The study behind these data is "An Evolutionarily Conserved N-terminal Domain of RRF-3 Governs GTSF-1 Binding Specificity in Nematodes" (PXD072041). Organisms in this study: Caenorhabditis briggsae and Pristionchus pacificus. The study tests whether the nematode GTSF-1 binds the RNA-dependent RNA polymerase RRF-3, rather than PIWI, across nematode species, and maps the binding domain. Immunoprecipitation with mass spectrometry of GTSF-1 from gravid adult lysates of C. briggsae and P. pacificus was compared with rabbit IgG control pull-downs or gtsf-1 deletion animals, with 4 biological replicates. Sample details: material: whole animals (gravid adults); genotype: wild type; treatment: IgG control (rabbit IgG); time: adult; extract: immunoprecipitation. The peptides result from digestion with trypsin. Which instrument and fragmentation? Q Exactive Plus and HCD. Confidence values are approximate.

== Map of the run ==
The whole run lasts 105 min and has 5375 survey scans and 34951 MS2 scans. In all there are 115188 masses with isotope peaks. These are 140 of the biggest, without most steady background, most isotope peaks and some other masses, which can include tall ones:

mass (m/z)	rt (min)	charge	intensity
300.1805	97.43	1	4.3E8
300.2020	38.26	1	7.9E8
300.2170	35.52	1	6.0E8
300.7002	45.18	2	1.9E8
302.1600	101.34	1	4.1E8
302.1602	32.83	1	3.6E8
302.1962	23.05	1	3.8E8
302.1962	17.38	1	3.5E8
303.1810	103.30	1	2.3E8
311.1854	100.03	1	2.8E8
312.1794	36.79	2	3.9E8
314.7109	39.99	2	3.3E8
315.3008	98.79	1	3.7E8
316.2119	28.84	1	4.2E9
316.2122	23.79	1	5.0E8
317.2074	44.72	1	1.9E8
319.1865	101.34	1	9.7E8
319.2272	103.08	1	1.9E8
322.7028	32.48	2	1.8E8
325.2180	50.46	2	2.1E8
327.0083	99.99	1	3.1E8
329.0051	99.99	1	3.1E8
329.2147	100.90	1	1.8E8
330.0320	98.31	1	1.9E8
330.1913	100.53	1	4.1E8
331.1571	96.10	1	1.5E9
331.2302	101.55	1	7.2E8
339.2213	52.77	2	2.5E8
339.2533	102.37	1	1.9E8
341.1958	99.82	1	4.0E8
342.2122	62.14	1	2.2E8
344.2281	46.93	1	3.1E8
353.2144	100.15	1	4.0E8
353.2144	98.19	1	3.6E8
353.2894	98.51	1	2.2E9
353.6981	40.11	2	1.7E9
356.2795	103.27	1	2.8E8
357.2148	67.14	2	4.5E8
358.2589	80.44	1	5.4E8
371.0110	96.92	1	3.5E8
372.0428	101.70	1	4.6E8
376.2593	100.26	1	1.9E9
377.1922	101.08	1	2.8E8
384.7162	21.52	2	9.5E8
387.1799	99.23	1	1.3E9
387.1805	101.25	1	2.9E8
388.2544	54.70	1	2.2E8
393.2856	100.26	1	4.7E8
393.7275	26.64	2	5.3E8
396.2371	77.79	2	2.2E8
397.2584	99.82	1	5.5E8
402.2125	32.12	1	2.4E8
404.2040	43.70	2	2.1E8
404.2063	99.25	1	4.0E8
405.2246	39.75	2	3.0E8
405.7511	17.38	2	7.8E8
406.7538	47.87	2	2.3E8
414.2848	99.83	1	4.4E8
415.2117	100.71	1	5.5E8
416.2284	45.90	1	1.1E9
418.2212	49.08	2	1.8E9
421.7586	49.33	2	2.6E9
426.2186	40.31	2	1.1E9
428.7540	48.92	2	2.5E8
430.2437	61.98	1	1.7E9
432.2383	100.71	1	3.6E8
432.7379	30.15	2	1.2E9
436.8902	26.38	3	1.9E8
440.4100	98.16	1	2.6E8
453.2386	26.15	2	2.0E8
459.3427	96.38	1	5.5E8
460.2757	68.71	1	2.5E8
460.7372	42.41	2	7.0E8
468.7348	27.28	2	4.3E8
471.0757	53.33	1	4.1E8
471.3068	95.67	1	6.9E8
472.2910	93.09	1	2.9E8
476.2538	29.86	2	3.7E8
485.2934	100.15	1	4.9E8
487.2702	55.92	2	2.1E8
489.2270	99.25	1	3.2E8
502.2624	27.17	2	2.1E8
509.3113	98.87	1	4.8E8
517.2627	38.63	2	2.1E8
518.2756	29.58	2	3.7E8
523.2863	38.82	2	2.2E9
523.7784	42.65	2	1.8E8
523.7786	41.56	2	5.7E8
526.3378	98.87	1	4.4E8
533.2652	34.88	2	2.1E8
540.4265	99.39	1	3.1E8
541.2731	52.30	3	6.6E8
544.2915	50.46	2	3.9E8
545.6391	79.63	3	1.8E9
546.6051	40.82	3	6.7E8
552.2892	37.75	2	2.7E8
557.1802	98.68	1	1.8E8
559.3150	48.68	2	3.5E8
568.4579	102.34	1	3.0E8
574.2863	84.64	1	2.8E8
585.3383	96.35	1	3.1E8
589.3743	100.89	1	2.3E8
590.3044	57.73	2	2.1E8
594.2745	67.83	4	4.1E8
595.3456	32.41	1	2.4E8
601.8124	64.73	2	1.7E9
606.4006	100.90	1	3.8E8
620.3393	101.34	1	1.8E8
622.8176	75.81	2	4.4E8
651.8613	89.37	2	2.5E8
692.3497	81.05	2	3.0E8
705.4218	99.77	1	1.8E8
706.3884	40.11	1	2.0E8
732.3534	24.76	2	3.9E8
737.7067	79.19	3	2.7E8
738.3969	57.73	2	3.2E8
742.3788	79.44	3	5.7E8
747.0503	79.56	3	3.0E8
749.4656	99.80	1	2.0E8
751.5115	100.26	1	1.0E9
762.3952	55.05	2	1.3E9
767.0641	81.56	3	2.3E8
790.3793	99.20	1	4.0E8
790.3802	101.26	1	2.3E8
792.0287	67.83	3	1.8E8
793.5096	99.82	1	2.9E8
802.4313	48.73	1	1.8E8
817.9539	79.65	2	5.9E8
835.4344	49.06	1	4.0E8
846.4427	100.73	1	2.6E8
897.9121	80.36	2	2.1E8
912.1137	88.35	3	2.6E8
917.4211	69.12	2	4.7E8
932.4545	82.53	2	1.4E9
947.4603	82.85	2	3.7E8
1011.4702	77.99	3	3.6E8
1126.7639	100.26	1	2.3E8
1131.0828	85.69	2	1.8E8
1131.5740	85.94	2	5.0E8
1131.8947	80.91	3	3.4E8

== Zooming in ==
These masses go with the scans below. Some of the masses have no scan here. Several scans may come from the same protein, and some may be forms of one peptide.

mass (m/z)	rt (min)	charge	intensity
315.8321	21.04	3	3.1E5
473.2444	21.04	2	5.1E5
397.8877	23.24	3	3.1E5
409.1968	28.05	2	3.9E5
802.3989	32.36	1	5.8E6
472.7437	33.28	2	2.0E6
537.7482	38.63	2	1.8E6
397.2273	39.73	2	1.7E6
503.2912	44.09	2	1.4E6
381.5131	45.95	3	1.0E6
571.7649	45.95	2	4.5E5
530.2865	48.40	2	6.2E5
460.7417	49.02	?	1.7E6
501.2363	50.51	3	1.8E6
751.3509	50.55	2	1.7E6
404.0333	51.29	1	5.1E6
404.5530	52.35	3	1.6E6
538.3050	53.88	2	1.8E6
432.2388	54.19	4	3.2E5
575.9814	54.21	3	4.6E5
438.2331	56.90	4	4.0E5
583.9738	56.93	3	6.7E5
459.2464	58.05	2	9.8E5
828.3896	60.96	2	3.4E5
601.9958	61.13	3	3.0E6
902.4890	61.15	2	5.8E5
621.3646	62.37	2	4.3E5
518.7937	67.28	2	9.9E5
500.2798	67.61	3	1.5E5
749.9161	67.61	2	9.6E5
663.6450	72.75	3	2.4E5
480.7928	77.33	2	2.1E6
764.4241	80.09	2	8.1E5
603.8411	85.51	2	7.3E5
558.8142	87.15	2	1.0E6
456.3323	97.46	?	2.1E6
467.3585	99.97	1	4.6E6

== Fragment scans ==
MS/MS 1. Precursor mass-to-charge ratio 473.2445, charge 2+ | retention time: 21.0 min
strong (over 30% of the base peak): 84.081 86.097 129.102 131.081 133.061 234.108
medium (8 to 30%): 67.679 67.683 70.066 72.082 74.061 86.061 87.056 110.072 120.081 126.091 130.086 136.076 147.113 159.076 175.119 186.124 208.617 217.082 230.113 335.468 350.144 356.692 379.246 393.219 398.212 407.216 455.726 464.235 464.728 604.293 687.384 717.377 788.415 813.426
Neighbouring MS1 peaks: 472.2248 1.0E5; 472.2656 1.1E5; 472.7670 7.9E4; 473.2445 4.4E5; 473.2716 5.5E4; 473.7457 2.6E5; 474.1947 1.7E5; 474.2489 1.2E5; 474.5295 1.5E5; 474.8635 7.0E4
Ranked matches:
* KLHGEFTN 90%
Source protein: V-type proton ATPase subunit G (WBGene00100201, A0A454XJ80, Pristionchus pacificus)
Peaks accounted for:
mz,ion
133.061,y1 +N
234.108,y2 +T
379.246,b3 +KLH
356.692,b6++ +GEF
813.426,b7 +T
407.216,b7++
217.082,y2-NH3
398.212,b7-H2O++
464.235,prec-H2O++
464.728,prec-NH3++
74.061,imm T
84.081,imm K-NH3
86.097,imm L/I
87.056,imm N
110.072,imm H
120.081,imm F

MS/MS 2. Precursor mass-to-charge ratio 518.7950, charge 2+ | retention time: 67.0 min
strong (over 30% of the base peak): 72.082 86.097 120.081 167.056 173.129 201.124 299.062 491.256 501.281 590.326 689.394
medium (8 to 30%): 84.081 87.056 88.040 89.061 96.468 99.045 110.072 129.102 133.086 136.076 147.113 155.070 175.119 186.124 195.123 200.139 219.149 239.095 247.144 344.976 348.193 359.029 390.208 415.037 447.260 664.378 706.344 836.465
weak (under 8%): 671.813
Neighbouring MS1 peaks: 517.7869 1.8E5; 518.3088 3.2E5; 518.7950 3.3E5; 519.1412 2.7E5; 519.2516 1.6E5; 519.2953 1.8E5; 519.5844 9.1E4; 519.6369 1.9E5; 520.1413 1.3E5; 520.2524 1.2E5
Ranked matches:
* SLFVVTGASR 99%
Source protein: Proton-coupled zinc antiporter SLC30A9, mitochondrial (WBGene00090408, A0A2A6BQL2, Pristionchus pacificus)
Peaks accounted for:
mz,ion
175.119,y1 +R
390.208,y4 +GAS
491.256,y5 +T
590.326,y6 +V
689.394,y7 +V
836.465,y8 +F
201.124,b2 +SL
348.193,b3 +F
447.260,b4 +V
173.129,a2
219.149,FV-CO internal
247.144,FV internal
72.082,imm V
86.097,imm L/I
120.081,imm F

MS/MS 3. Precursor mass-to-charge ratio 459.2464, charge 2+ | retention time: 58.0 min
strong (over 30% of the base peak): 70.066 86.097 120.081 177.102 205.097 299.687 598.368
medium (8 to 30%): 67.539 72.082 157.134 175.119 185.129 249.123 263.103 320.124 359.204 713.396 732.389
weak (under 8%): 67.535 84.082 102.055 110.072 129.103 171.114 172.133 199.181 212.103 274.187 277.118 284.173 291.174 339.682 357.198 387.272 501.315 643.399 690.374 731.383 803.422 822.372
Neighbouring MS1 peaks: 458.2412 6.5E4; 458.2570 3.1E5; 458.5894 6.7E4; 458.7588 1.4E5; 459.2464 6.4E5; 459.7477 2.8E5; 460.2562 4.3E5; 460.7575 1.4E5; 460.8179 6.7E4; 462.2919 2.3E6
Ranked matches:
* GFDPNIVR 99%
Source protein: serine--tRNA ligase (WBGene00277652, A0A2A6BE67, Pristionchus pacificus)
Peaks accounted for:
mz,ion
175.119,y1 +R
274.187,y2 +V
387.272,y3 +I
501.315,y4 +N
598.368,y5 +P
299.687,y5++
713.396,y6 +D
357.198,y6++
205.097,b2 +GF
320.124,b3 +D
291.174,y5-NH3++
177.102,a2
212.103,PN internal
263.103,FD internal
70.066,imm P
72.082,imm V
86.097,imm L/I
120.081,imm F

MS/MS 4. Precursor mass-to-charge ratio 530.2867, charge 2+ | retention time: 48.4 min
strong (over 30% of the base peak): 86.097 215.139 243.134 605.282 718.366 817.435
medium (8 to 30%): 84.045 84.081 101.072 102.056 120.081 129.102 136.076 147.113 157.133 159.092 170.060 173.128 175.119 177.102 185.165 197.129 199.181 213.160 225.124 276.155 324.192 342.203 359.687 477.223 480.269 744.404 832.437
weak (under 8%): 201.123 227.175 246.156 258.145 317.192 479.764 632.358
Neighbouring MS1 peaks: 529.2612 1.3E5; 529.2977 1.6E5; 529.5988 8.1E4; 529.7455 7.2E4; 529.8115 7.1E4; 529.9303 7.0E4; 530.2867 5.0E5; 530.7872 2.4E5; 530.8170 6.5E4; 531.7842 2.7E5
Ranked matches:
* EIVLQC[+57.0215]AAR 99%
Source protein: Proton-coupled zinc antiporter SLC30A9, mitochondrial (WBGene00090408, A0A2A6BQL2, Pristionchus pacificus)
Peaks accounted for:
mz,ion
175.119,y1 +R
246.156,y2 +A
317.192,y3 +A
477.223,y4 +C[+57.0215]
605.282,y5 +Q
718.366,y6 +L
359.687,y6++
817.435,y7 +V
243.134,b2 +EI
342.203,b3 +V
225.124,b2-H2O
324.192,b3-H2O
102.056,a1
215.139,a2
185.165,IV-CO internal
213.160,IV internal
84.045,imm E-H2O
86.097,imm L/I
101.072,imm Q

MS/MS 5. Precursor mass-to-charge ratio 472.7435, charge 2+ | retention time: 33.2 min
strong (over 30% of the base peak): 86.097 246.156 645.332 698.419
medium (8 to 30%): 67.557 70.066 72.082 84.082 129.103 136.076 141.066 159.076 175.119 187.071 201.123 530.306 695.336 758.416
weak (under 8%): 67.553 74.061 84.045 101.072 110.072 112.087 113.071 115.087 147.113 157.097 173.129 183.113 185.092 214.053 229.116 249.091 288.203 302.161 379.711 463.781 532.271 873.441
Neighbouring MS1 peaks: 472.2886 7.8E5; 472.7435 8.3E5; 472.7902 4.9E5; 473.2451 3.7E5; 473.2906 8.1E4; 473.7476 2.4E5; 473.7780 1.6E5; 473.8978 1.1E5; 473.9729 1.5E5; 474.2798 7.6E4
Ranked matches:
* ADIDNQIR 99%
Source protein: V-type proton ATPase subunit G (WBGene00100201, A0A454XJ80, Pristionchus pacificus)
Peaks accounted for:
mz,ion
175.119,y1 +R
288.203,y2 +I
530.306,y4 +NQ
645.332,y5 +D
758.416,y6 +I
379.711,y6++
873.441,y7 +D
187.071,b2 +AD
159.076,a2
201.123,DI-CO internal
229.116,DI internal
84.045,imm Q-NH3
86.097,imm L/I
101.072,imm Q
112.087,imm R-NH3

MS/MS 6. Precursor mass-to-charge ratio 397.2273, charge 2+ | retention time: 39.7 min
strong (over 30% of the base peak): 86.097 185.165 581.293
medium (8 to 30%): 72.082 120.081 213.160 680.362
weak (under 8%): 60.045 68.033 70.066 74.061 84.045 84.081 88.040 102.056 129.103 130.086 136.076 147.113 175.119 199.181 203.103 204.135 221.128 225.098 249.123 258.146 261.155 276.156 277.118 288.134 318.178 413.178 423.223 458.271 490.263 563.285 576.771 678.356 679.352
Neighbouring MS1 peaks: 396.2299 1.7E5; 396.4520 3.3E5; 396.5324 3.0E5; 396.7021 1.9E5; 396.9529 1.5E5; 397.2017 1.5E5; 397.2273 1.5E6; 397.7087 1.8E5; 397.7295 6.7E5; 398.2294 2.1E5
Ranked matches:
* LVGTFEK 85%
Source protein: Glucose-6-phosphate 1-dehydrogenase (WBGene00284159, A0A2A6CKS0, Pristionchus pacificus)
Peaks accounted for:
mz,ion
147.113,y1 +K
276.156,y2 +E
423.223,y3 +F
581.293,y5 +GT
680.362,y6 +V
213.160,b2 +LV
129.103,y1-H2O
130.086,y1-NH3
258.146,y2-H2O
563.285,y5-H2O
185.165,a2
221.128,TF-CO internal
249.123,TF internal
277.118,FE internal
72.082,imm V
74.061,imm T
84.045,imm E-H2O
84.081,imm K-NH3
86.097,imm L/I
102.056,imm E
120.081,imm F

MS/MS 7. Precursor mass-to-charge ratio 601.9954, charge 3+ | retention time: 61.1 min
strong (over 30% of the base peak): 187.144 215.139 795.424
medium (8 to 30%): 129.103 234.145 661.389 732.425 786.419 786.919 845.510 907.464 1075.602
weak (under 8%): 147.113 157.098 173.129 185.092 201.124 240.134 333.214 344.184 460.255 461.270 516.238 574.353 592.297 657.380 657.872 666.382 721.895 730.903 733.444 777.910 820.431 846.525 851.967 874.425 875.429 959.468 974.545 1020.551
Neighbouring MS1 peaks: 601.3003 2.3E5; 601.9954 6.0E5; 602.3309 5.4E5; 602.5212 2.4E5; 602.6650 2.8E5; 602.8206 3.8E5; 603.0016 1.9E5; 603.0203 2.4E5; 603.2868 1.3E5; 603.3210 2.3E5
Ranked matches:
* TLEEQKTELASLQVSK 99%
Source protein: Large ribosomal subunit protein uL29 (WBGene00273414, A0A2A6C7Z9, Pristionchus pacificus)
Peaks accounted for:
mz,ion
147.113,y1 +K
234.145,y2 +S
333.214,y3 +V
461.270,y4 +Q
574.353,y5 +L
661.389,y6 +S
732.425,y7 +A
845.510,y8 +L
974.545,y9 +E
1075.602,y10 +T
666.382,y12++ +QK
730.903,y13++ +E
795.424,y14++ +E
851.967,y15++ +L
215.139,b2 +TL
344.184,b3 +E
959.468,b8
129.103,y1-H2O
657.380,y12-H2O++
657.872,y12-NH3++
721.895,y13-H2O++
786.419,y14-H2O++
820.431,b15-H2O++
187.144,a2
173.129,SL-CO internal
201.124,SL internal
786.919,y14-H2O++ M+1

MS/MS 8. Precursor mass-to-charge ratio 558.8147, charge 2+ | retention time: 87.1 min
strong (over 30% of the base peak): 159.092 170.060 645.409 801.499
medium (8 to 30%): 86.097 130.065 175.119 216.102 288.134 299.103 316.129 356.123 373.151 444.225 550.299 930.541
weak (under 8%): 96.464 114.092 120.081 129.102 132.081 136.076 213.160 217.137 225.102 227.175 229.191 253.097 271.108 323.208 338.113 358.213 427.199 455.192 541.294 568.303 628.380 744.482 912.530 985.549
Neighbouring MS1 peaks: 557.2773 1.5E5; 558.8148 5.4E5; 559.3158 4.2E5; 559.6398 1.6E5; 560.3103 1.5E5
Ranked matches:
* WEGVPFILR 99%
Source protein: Glucose-6-phosphate 1-dehydrogenase (WBGene00284159, A0A2A6CKS0, Pristionchus pacificus)
Peaks accounted for:
mz,ion
175.119,y1 +R
645.409,y5
323.208,y5++
744.482,y6 +V
801.499,y7 +G
930.541,y8 +E
316.129,b2 +WE
373.151,b3 +G
628.380,y5-NH3
912.530,y8-H2O
288.134,a2
550.299,prec-NH3++
227.175,IL internal
358.213,PFI internal
86.097,imm L/I
120.081,imm F
159.092,imm W

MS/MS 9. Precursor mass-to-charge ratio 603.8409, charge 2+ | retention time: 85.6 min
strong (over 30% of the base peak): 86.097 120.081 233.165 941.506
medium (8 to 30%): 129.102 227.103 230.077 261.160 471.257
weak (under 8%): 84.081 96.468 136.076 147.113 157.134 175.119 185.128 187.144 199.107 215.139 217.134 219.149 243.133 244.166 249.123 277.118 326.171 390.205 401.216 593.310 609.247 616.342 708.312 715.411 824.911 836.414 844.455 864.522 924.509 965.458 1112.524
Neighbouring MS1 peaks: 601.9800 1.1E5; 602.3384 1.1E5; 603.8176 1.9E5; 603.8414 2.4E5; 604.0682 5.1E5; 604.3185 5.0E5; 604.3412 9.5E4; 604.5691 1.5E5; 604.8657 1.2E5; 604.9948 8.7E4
Ranked matches:
* DNIGSVLITFK 90%
Source protein: Glucose-6-phosphate 1-dehydrogenase (WBGene00284159, A0A2A6CKS0, Pristionchus pacificus)
Peaks accounted for:
mz,ion
147.113,y1 +K
864.522,y8
230.077,b2 +DN
129.102,y1-H2O
84.081,imm K-NH3
86.097,imm L/I
120.081,imm F

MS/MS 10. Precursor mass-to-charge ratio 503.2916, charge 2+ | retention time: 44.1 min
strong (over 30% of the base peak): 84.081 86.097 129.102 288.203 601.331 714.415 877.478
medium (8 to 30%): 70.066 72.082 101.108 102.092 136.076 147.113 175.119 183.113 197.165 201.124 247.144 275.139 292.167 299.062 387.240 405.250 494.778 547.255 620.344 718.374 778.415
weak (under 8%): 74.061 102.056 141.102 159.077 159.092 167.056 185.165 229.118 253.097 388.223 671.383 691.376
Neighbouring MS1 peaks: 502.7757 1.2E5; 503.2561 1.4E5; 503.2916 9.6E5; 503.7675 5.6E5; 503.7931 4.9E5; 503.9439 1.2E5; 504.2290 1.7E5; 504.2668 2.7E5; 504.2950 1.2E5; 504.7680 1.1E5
Ranked matches:
* KYLPTDIR 99%
Source protein: Large ribosomal subunit protein uL29 (WBGene00273414, A0A2A6C7Z9, Pristionchus pacificus)
Peaks accounted for:
mz,ion
175.119,y1 +R
288.203,y2 +I
601.331,y5 +PTD
714.415,y6 +L
877.478,y7 +Y
292.167,b2 +KY
405.250,b3 +L
718.374,b6 +PTD
275.139,b2-NH3
387.240,b3-H2O
388.223,b3-NH3
101.108,a1
494.778,prec-NH3++
201.124,DI-CO internal
229.118,DI internal
70.066,imm P
74.061,imm T
84.081,imm K-NH3
86.097,imm L/I
136.076,imm Y

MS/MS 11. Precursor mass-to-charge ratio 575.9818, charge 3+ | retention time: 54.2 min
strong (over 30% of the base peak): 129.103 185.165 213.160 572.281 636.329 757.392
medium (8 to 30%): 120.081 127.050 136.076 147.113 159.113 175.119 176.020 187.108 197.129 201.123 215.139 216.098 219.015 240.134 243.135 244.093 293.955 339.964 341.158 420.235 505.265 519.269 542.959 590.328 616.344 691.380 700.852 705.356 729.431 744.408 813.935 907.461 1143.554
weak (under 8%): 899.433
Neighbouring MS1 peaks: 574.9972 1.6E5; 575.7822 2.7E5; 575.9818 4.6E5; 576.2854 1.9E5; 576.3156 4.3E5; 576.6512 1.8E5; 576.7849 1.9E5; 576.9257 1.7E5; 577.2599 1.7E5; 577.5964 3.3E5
Ranked matches:
* VIIEKPFGHDLQSSR 99%
Source protein: Glucose-6-phosphate 1-dehydrogenase (WBGene00284159, A0A2A6CKS0, Pristionchus pacificus)
Peaks accounted for:
mz,ion
175.119,y1 +R
590.328,y5
705.356,y6 +D
899.433,y8 +GH
1143.554,y10 +PF
572.281,y10++
636.329,y11++ +K
700.852,y12++ +E
757.392,y13++ +I
505.265,y13+++
813.935,y14++ +I
542.959,y14+++
213.160,b2 +VI
616.344,b11-H2O++
185.165,a2
215.139,IE-CO internal
216.098,QS internal
243.135,IE internal
120.081,imm F

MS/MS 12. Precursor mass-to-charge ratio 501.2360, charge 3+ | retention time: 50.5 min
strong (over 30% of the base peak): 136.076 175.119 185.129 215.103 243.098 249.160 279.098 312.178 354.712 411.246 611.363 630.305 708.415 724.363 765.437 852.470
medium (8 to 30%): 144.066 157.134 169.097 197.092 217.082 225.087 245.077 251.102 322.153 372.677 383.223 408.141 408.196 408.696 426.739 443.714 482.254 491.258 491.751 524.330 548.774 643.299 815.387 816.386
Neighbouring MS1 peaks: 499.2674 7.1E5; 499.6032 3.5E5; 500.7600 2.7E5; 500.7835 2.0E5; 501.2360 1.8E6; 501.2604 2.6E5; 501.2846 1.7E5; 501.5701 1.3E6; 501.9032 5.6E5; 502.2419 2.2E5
Ranked matches:
* EEYDEAGPSIVHR 99%
Source protein: Uncharacterized protein (L3Y34_010968, A0AAE8ZKT0, Caenorhabditis briggsae)
Peaks accounted for:
mz,ion
175.119,y1 +R
312.178,y2 +H
411.246,y3 +V
524.330,y4 +I
611.363,y5 +S
708.415,y6 +P
354.712,y6++
765.437,y7 +G
383.223,y7++
408.141,EYD internal
136.076,imm Y

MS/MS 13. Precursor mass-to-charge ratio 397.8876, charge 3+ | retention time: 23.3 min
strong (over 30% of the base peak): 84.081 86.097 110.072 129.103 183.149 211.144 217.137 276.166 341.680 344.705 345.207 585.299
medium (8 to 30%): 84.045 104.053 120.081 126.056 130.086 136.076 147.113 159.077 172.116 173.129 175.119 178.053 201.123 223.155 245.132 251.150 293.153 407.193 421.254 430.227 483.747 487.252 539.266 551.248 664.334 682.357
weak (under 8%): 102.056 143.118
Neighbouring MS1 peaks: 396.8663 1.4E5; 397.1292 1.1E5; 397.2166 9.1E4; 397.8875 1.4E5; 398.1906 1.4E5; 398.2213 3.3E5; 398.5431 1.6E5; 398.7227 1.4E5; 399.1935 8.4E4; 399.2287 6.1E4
Ranked matches:
* HIAVVSHDVSK 98%
Source protein: a variant or close relative of Large ribosomal subunit protein uL29 (WBGene00273414, A0A2A6C7Z9, Pristionchus pacificus)
Peaks accounted for:
mz,ion
147.113,y1 +K
585.299,y5
293.153,y5++
251.150,b2 +HI
421.254,b4 +AV
430.227,b8++
129.103,y1-H2O
130.086,y1-NH3
223.155,a2
84.081,imm K-NH3
86.097,imm L/I
110.072,imm H

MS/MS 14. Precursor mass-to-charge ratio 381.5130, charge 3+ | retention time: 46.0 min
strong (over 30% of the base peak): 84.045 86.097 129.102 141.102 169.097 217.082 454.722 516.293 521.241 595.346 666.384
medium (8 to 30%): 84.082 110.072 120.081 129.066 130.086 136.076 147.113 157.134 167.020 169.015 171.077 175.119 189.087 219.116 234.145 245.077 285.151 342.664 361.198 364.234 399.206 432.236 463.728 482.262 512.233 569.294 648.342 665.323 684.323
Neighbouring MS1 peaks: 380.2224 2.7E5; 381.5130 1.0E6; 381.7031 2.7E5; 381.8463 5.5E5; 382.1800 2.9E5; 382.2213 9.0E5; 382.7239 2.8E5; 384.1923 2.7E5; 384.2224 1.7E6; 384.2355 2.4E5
Ranked matches:
* TDELDHAWR 99%
Source protein: Glucose-6-phosphate 1-dehydrogenase (WBGene00284159, A0A2A6CKS0, Pristionchus pacificus)
Peaks accounted for:
mz,ion
175.119,y1 +R
361.198,y2 +W
432.236,y3 +A
569.294,y4 +H
285.151,y4++
684.323,y5 +D
342.664,y5++
399.206,y6++ +L
463.728,y7++ +E
521.241,y8++ +D
217.082,b2 +TD
454.722,y7-H2O++
512.233,y8-H2O++
189.087,a2
245.077,DE internal
84.045,imm E-H2O
86.097,imm L/I
110.072,imm H

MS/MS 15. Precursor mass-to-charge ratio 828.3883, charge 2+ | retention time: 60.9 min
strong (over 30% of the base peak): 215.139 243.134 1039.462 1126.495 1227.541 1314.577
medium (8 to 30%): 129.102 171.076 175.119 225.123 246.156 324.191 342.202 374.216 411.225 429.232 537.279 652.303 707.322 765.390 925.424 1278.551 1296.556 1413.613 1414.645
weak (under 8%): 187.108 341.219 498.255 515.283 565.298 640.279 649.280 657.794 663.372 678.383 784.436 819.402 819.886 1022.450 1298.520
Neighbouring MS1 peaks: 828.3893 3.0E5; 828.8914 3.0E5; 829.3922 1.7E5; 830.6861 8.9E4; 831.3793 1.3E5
Ranked matches:
* ELVSTSNC[+57.0215]LDYQAR 99%
Source protein: serine--tRNA ligase (WBGene00277652, A0A2A6BE67, Pristionchus pacificus)
Peaks accounted for:
mz,ion
175.119,y1 +R
246.156,y2 +A
374.216,y3 +Q
537.279,y4 +Y
652.303,y5 +D
765.390,y6 +L
925.424,y7 +C[+57.0215]
1039.462,y8 +N
1126.495,y9 +S
1227.541,y10 +T
1314.577,y11 +S
657.794,y11++
707.322,y12++ +V
243.134,b2 +EL
342.202,b3 +V
429.232,b4 +S
1296.556,y11-H2O
649.280,y11-NH3++
225.123,b2-H2O
324.191,b3-H2O
411.225,b4-H2O
215.139,a2
187.108,VS internal

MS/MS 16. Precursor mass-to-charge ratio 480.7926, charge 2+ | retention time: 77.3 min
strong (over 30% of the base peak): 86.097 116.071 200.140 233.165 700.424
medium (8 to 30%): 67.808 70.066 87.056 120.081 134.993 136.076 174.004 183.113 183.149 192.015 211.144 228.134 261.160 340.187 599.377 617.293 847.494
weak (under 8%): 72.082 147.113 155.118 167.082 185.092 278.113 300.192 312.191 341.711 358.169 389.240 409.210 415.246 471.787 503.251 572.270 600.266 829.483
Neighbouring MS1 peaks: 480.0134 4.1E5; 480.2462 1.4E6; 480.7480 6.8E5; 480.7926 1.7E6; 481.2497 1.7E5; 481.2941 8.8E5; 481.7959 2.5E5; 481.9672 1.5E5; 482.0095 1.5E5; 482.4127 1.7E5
Ranked matches:
* IFTPLLEK 98%
Source protein: Glucose-6-phosphate 1-dehydrogenase (WBGene00284159, A0A2A6CKS0, Pristionchus pacificus)
Peaks accounted for:
mz,ion
147.113,y1 +K
389.240,y3 +LE
599.377,y5 +PL
300.192,y5++
700.424,y6 +T
847.494,y7 +F
261.160,b2 +IF
341.711,y6-H2O++
829.483,y7-H2O
415.246,y7-H2O++
233.165,a2
471.787,prec-H2O++
183.149,PL-CO internal
211.144,PL internal
312.191,TPL internal
70.066,imm P
86.097,imm L/I
120.081,imm F

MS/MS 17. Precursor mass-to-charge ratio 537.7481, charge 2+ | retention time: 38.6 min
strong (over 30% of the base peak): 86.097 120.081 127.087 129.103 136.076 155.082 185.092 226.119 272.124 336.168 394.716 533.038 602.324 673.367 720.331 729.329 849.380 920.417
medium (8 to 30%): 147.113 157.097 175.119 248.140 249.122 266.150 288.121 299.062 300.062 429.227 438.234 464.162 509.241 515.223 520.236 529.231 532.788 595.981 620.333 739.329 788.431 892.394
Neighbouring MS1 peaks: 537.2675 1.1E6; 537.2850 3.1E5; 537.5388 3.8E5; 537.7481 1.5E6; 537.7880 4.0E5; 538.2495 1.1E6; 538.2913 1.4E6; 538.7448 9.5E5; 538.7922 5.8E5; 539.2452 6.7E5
Ranked matches:
* GPAEADEVMR 99%
Source protein: Glucose-6-phosphate 1-dehydrogenase (WBGene00284159, A0A2A6CKS0, Pristionchus pacificus)
Peaks accounted for:
mz,ion
175.119,y1 +R
720.331,y6
849.380,y7 +E
920.417,y8 +A
509.241,y9++ +P
155.082,b2 +GP
226.119,b3 +A
127.087,a2
529.231,prec-NH3++
272.124,AEA internal

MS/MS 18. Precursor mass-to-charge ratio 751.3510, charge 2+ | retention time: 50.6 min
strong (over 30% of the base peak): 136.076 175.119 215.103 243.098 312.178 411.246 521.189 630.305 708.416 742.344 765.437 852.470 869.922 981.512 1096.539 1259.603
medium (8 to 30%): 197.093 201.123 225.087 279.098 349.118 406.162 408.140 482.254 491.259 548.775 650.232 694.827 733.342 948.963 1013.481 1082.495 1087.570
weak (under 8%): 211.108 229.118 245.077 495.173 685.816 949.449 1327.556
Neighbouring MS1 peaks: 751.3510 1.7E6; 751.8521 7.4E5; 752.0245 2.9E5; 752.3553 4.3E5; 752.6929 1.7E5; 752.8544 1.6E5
The same neutral mass as scan 12, in a different charge state and at about the same time. Recurring here: that scan's y1, y2, y3, y6 and y7.
Ranked matches:
* EEYDEAGPSIVHR 90%
Source protein: Uncharacterized protein (L3Y34_010968, A0AAE8ZKT0, Caenorhabditis briggsae)
Peaks accounted for:
mz,ion
175.119,y1 +R
312.178,y2 +H
411.246,y3 +V
708.416,y6 +PSI
765.437,y7 +G
742.344,prec-H2O++
408.140,EYD internal
136.076,imm Y

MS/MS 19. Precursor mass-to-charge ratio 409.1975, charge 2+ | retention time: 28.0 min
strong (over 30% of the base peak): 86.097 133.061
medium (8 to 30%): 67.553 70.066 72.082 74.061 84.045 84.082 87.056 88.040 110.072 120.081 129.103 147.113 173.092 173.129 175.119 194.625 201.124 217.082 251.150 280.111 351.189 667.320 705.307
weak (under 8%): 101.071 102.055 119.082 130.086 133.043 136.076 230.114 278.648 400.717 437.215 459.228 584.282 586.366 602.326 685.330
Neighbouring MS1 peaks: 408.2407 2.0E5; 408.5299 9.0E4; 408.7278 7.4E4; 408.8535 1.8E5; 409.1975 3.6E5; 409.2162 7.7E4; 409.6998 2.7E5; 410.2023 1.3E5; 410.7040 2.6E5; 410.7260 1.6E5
Compared with scan 1, the neutral mass is about 128.09 Da lighter. Recurring here: that scan's y1. Shifted by that mass: that scan's b3 to 251.150 (b2 here), b7 to 685.330 (b6 here).
Ranked matches:
* LHGEFTN 70%
Source protein: V-type proton ATPase subunit G (WBGene00100201, A0A454XJ80, Pristionchus pacificus), if the peptide is right
Peaks accounted for:
mz,ion
133.061,y1 +N
251.150,b2 +LH
437.215,b4 +GE
584.282,b5 +F
685.330,b6 +T
217.082,y2-NH3
667.320,b6-H2O
74.061,imm T
84.045,imm E-H2O
86.097,imm L/I
87.056,imm N
102.055,imm E
110.072,imm H
120.081,imm F

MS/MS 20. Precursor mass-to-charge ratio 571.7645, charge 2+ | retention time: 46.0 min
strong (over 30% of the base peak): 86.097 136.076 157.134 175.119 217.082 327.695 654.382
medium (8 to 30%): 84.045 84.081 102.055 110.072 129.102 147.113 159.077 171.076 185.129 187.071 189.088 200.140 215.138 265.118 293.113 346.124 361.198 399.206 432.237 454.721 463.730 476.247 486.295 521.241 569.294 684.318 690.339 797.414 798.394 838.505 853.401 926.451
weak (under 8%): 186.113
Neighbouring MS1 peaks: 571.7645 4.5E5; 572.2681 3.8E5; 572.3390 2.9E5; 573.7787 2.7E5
The same neutral mass as scan 14, in a different charge state and at about the same time. The peaks in common include that scan's y1, y2, y3, y4, y5, y6++, y7++ and y8++.
Ranked matches:
* TDELDHAWR 99%
Source protein: Glucose-6-phosphate 1-dehydrogenase (WBGene00284159, A0A2A6CKS0, Pristionchus pacificus)
Peaks accounted for:
mz,ion
175.119,y1 +R
361.198,y2 +W
432.237,y3 +A
569.294,y4 +H
684.318,y5 +D
797.414,y6 +L
399.206,y6++
926.451,y7 +E
463.730,y7++
521.241,y8++ +D
217.082,b2 +TD
346.124,b3 +E
454.721,y7-H2O++
189.088,a2
84.045,imm E-H2O
86.097,imm L/I
102.055,imm E
110.072,imm H

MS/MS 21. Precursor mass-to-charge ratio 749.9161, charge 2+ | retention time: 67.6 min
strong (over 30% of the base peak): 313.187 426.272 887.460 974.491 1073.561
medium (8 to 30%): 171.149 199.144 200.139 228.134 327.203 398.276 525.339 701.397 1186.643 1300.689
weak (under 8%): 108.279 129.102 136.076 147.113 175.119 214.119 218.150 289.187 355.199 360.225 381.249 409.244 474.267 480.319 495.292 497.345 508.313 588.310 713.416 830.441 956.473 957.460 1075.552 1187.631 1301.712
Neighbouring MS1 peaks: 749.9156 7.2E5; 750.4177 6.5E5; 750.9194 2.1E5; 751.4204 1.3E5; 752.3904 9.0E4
Ranked matches:
* VVNIVSGELNNAAAK 99%
Source protein: serine--tRNA ligase (WBGene00277652, A0A2A6BE67, Pristionchus pacificus)
Peaks accounted for:
mz,ion
147.113,y1 +K
218.150,y2 +A
289.187,y3 +A
360.225,y4 +A
474.267,y5 +N
588.310,y6 +N
701.397,y7 +L
830.441,y8 +E
887.460,y9 +G
974.491,y10 +S
1073.561,y11 +V
1186.643,y12 +I
1300.689,y13 +N
199.144,b2 +VV
313.187,b3 +N
426.272,b4 +I
525.339,b5 +V
129.102,y1-H2O
200.139,y2-H2O
956.473,y10-H2O
957.460,y10-NH3
409.244,b4-NH3
508.313,b5-NH3
171.149,a2
398.276,a4
497.345,a5
214.119,VN internal
228.134,NI internal
327.203,VNI internal

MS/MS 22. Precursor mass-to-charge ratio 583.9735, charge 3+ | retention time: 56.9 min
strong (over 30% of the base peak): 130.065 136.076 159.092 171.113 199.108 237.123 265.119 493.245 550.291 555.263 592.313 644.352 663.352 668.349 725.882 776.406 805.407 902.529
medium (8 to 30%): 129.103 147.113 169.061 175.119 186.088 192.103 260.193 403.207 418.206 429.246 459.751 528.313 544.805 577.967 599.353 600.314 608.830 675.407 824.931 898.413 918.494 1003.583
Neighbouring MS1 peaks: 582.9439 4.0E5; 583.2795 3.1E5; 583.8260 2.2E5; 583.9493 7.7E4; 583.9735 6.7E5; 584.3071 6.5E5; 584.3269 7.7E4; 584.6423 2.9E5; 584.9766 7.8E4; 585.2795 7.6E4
Ranked matches:
* TPTYAQAVLHIHNER 99%
Source protein: Glucose-6-phosphate 1-dehydrogenase (WBGene00284159, A0A2A6CKS0, Pristionchus pacificus)
Peaks accounted for:
mz,ion
175.119,y1 +R
418.206,y3 +NE
555.263,y4 +H
668.349,y5 +I
805.407,y6 +H
403.207,y6++
918.494,y7 +L
459.751,y7++
544.805,y9++ +AV
608.830,y10++ +Q
644.352,y11++ +A
725.882,y12++ +Y
776.406,y13++ +T
824.931,y14++ +P
550.291,y14+++
199.108,b2 +TP
600.314,y10-NH3++
171.113,a2
577.967,prec-H2O+++
237.123,TY-CO internal
265.119,TY internal
136.076,imm Y

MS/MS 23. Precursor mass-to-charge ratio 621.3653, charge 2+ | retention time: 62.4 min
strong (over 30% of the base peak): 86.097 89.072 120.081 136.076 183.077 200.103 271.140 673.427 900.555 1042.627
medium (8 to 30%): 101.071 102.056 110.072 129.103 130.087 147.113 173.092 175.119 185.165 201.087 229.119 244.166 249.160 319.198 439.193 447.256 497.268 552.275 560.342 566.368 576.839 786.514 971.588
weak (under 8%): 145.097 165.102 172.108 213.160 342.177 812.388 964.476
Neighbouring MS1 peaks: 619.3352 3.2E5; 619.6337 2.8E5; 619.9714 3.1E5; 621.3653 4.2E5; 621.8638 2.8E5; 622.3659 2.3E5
Ranked matches:
* AQAANLLIQTAK 99%
Source protein: Uncharacterized protein (WBGene00279918, A0A8R1UYA1, Pristionchus pacificus)
Peaks accounted for:
mz,ion
147.113,y1 +K
319.198,y3 +TA
447.256,y4 +Q
560.342,y5 +I
673.427,y6 +L
786.514,y7 +L
900.555,y8 +N
971.588,y9 +A
1042.627,y10 +A
200.103,b2 +AQ
271.140,b3 +A
342.177,b4 +A
129.103,y1-H2O
130.087,y1-NH3
576.839,y11-H2O++
183.077,b2-NH3
439.193,b5-NH3
552.275,b6-NH3
172.108,a2
145.097,TA-CO internal
173.092,TA internal
86.097,imm L/I
101.071,imm Q

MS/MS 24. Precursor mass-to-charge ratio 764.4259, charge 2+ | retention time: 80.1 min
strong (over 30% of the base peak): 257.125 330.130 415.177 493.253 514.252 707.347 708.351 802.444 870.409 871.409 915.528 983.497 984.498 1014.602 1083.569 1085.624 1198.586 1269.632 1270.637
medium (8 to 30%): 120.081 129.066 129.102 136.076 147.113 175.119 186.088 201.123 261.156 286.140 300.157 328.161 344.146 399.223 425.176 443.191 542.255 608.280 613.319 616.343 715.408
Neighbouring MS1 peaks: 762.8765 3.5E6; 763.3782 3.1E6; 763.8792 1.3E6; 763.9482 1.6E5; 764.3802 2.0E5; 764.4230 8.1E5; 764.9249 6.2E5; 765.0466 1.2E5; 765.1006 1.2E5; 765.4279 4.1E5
Ranked matches:
* VDDLAVLSVNQINK 99%
Source protein: serine--tRNA ligase (WBGene00277652, A0A2A6BE67, Pristionchus pacificus)
Peaks accounted for:
mz,ion
147.113,y1 +K
261.156,y2 +N
616.343,y5 +NQI
715.408,y6 +V
802.444,y7 +S
915.528,y8 +L
1014.602,y9 +V
1085.624,y10 +A
330.130,b3 +VDD
514.252,b5 +LA
613.319,b6 +V
129.102,y1-H2O
300.157,DLA internal
344.146,DDL internal
399.223,DLAV internal
Probably co-isolated: AGQADVLYVDFGNR, 2+, precursor 762.88. Ions: b2 129.066, y1 175.119, b3 257.125, b4 328.161, b5 443.191, y4 493.253, b6 542.255, y5 608.280, y6 707.347, y7 870.409, y8 983.497

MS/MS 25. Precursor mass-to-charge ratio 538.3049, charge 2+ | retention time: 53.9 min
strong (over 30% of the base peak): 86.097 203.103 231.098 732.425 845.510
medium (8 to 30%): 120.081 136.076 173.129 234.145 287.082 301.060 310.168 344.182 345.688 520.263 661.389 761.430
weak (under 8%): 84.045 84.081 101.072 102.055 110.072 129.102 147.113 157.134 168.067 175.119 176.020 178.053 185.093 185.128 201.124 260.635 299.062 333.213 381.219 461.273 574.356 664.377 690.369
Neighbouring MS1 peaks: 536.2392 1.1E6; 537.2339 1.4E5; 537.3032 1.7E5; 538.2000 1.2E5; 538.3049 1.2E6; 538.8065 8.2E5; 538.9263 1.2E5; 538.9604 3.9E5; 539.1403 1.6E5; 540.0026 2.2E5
Relative to scan 7, this peptide measures about 728.37 Da lighter. The peaks in common include that scan's y1, y2, y3, y4, y5, y6, y7 and y8. Moved by the same mass: that scan's b8 to 231.098 (b2 here).
Ranked matches:
* TELASLQVSK 99%
Source protein: Large ribosomal subunit protein uL29 (WBGene00273414, A0A2A6C7Z9, Pristionchus pacificus)
Peaks accounted for:
mz,ion
147.113,y1 +K
234.145,y2 +S
333.213,y3 +V
461.273,y4 +Q
574.356,y5 +L
661.389,y6 +S
732.425,y7 +A
845.510,y8 +L
231.098,b2 +TE
344.182,b3 +L
129.102,y1-H2O
203.103,a2
157.134,LA-CO internal
173.129,SL-CO internal
185.128,LA internal
201.124,SL internal
84.045,imm E-H2O
84.081,imm K-NH3
86.097,imm L/I
101.072,imm Q
102.055,imm E
Probably co-isolated: RPEHVAYPYLNVR, 3+, precursor 538.62. Ions: y1 175.119, b4 520.263, y5 664.377, b6 690.369, y6 761.430

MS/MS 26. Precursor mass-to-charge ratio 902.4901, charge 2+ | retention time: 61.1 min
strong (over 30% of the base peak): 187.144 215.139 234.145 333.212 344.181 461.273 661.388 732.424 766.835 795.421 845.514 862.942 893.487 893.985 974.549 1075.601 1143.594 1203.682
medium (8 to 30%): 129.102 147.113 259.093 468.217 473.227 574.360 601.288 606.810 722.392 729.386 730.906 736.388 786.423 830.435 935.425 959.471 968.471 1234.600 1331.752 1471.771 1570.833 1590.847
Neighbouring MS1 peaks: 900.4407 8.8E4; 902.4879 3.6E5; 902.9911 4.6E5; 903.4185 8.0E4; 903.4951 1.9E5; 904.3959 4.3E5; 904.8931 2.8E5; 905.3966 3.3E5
The same neutral mass as scan 7, at another charge and at about the same time. Shared peaks include scan 7's y5, y6, y7, y8, y9, y10, y13++ and y14++.
Ranked matches:
* TLEEQKTELASLQVSK 99%
Source protein: Large ribosomal subunit protein uL29 (WBGene00273414, A0A2A6C7Z9, Pristionchus pacificus)
Peaks accounted for:
mz,ion
147.113,y1 +K
234.145,y2 +S
333.212,y3 +V
461.273,y4 +Q
574.360,y5 +L
661.388,y6 +S
732.424,y7 +A
845.514,y8 +L
974.549,y9 +E
1075.601,y10 +T
1203.682,y11 +K
1331.752,y12 +Q
730.906,y13++ +E
795.421,y14++ +E
215.139,b2 +TL
344.181,b3 +E
473.227,b4 +E
601.288,b5 +Q
729.386,b6 +K
830.435,b7 +T
959.471,b8 +E
1143.594,b10 +LA
1471.771,b13 +SLQ
736.388,b13++
1570.833,b14 +V
129.102,y1-H2O
722.392,y13-NH3++
786.423,y14-H2O++
606.810,b11-H2O++
187.144,a2
893.487,prec-H2O++
893.985,prec-NH3++
259.093,EE internal

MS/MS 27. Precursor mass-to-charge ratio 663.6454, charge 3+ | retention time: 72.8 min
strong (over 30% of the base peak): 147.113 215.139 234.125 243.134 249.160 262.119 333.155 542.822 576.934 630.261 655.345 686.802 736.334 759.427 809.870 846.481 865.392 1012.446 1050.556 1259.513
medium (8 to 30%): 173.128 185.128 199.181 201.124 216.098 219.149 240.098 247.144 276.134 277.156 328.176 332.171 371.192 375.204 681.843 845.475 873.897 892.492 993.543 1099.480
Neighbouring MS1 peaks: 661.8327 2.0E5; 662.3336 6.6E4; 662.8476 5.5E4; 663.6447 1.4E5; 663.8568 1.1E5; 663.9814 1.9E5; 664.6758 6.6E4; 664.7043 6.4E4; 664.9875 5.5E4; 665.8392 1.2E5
Ranked matches:
* IEQFVIC[+57.0215]SPHDNESWK 99%
Source protein: serine--tRNA ligase (WBGene00277652, A0A2A6BE67, Pristionchus pacificus)
Peaks accounted for:
mz,ion
147.113,y1 +K
1012.446,y8
1099.480,y9 +S
1259.513,y10 +C[+57.0215]
630.261,y10++
686.802,y11++ +I
736.334,y12++ +V
809.870,y13++ +F
873.897,y14++ +Q
243.134,b2 +IE
371.192,b3 +Q
865.392,y14-NH3++
215.139,a2
219.149,FV-CO internal
247.144,FV internal
276.134,QF internal
375.204,QFV internal

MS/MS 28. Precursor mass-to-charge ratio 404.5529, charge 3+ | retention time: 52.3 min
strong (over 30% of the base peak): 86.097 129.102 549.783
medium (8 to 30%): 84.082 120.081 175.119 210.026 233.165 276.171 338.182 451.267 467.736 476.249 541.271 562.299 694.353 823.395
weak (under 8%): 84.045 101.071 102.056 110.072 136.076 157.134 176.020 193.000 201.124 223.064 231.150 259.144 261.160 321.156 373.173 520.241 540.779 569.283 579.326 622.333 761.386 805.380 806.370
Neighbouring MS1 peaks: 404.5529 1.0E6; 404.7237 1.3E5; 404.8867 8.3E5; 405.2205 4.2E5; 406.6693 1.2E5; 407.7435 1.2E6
Ranked matches:
* LFKEDQLYR 95%
Source protein: Glucose-6-phosphate 1-dehydrogenase (WBGene00284159, A0A2A6CKS0, Pristionchus pacificus)
Peaks accounted for:
mz,ion
175.119,y1 +R
338.182,y2 +Y
451.267,y3 +L
579.326,y4 +Q
694.353,y5 +D
823.395,y6 +E
476.249,y7++ +K
549.783,y8++ +F
261.160,b2 +LF
761.386,b6
321.156,y2-NH3
562.299,y4-NH3
805.380,y6-H2O
806.370,y6-NH3
467.736,y7-NH3++
540.779,y8-H2O++
541.271,y8-NH3++
233.165,a2
276.171,FK internal
373.173,KED internal
520.241,FKED internal
84.045,imm E-H2O
84.082,imm K-NH3
86.097,imm L/I
101.071,imm Q
102.056,imm E
120.081,imm F
136.076,imm Y

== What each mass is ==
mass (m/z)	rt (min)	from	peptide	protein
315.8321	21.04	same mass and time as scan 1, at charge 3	KLHGEFTN	V-type proton ATPase subunit G (A0A454XJ80)
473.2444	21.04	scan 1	KLHGEFTN	V-type proton ATPase subunit G (A0A454XJ80)
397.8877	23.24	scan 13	HIAVVSHDVSK	a variant or close relative of Large ribosomal subunit protein uL29 (A0A2A6C7Z9)
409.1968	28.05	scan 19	LHGEFTN (uncertain)	V-type proton ATPase subunit G (A0A454XJ80), if the peptide is right
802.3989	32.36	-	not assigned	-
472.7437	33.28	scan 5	ADIDNQIR	V-type proton ATPase subunit G (A0A454XJ80)
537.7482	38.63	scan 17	GPAEADEVMR	Glucose-6-phosphate 1-dehydrogenase (A0A2A6CKS0)
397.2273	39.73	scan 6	LVGTFEK	Glucose-6-phosphate 1-dehydrogenase (A0A2A6CKS0)
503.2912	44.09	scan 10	KYLPTDIR	Large ribosomal subunit protein uL29 (A0A2A6C7Z9)
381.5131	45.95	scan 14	TDELDHAWR	Glucose-6-phosphate 1-dehydrogenase (A0A2A6CKS0)
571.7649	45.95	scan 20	TDELDHAWR	Glucose-6-phosphate 1-dehydrogenase (A0A2A6CKS0)
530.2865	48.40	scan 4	EIVLQC[+57.0215]AAR	Proton-coupled zinc antiporter SLC30A9, mitochondrial (A0A2A6BQL2)
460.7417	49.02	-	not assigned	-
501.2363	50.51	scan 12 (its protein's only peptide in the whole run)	EEYDEAGPSIVHR	Uncharacterized protein (A0AAE8ZKT0) (rests on one peptide)
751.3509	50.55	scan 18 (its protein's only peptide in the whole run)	EEYDEAGPSIVHR	Uncharacterized protein (A0AAE8ZKT0) (rests on one peptide)
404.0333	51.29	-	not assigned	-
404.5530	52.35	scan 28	LFKEDQLYR	Glucose-6-phosphate 1-dehydrogenase (A0A2A6CKS0)
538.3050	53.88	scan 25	TELASLQVSK	Large ribosomal subunit protein uL29 (A0A2A6C7Z9)
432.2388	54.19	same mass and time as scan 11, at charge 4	VIIEKPFGHDLQSSR	Glucose-6-phosphate 1-dehydrogenase (A0A2A6CKS0)
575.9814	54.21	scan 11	VIIEKPFGHDLQSSR	Glucose-6-phosphate 1-dehydrogenase (A0A2A6CKS0)
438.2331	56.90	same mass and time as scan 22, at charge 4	TPTYAQAVLHIHNER	Glucose-6-phosphate 1-dehydrogenase (A0A2A6CKS0)
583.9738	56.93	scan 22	TPTYAQAVLHIHNER	Glucose-6-phosphate 1-dehydrogenase (A0A2A6CKS0)
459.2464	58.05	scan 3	GFDPNIVR	serine--tRNA ligase (A0A2A6BE67)
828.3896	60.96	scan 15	ELVSTSNC[+57.0215]LDYQAR	serine--tRNA ligase (A0A2A6BE67)
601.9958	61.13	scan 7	TLEEQKTELASLQVSK	Large ribosomal subunit protein uL29 (A0A2A6C7Z9)
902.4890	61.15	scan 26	TLEEQKTELASLQVSK	Large ribosomal subunit protein uL29 (A0A2A6C7Z9)
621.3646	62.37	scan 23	AQAANLLIQTAK	Uncharacterized protein (A0A8R1UYA1)
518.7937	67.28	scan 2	SLFVVTGASR	Proton-coupled zinc antiporter SLC30A9, mitochondrial (A0A2A6BQL2)
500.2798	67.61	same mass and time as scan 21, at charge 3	VVNIVSGELNNAAAK	serine--tRNA ligase (A0A2A6BE67)
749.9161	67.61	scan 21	VVNIVSGELNNAAAK	serine--tRNA ligase (A0A2A6BE67)
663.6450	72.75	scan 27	IEQFVIC[+57.0215]SPHDNESWK	serine--tRNA ligase (A0A2A6BE67)
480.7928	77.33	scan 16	IFTPLLEK	Glucose-6-phosphate 1-dehydrogenase (A0A2A6CKS0)
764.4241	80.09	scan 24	VDDLAVLSVNQINK	serine--tRNA ligase (A0A2A6BE67)
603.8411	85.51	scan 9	DNIGSVLITFK	Glucose-6-phosphate 1-dehydrogenase (A0A2A6CKS0)
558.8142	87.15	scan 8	WEGVPFILR	Glucose-6-phosphate 1-dehydrogenase (A0A2A6CKS0)
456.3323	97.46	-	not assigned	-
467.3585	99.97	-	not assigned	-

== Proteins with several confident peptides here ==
- Scans 1 and 5: 2 peptides of V-type proton ATPase subunit G (WBGene00100201, A0A454XJ80, Pristionchus pacificus). These scans cover residues 67-74 and 119-126 of its 126 residues. Scan 19 may belong here too.
- Scans 2 and 4: 2 peptides of Proton-coupled zinc antiporter SLC30A9, mitochondrial (WBGene00090408, A0A2A6BQL2, Pristionchus pacificus). These scans cover residues 18-27 and 32-40 of its 814 residues.
- Scans 3, 15, 21, 24 and 27: 5 peptides of serine--tRNA ligase (WBGene00277652, A0A2A6BE67, Pristionchus pacificus). These scans cover residues 13-20, 93-106, 324-339, 367-381 and 397-410 of its 492 residues.
- Scans 6, 8, 9, 11, 14, 16, 17, 20, 22 and 28: 9 peptides of Glucose-6-phosphate 1-dehydrogenase (WBGene00284159, A0A2A6CKS0, Pristionchus pacificus). These scans cover residues 59-65, 150-164, 173-181, 1014-1024, 1104-1127, 1226-1242 and 1257-1266 of its 1282 residues.
- Scans 7, 10, 13, 25 and 26: 4 peptides of Large ribosomal subunit protein uL29 (WBGene00273414, A0A2A6C7Z9, Pristionchus pacificus) or of its close relatives.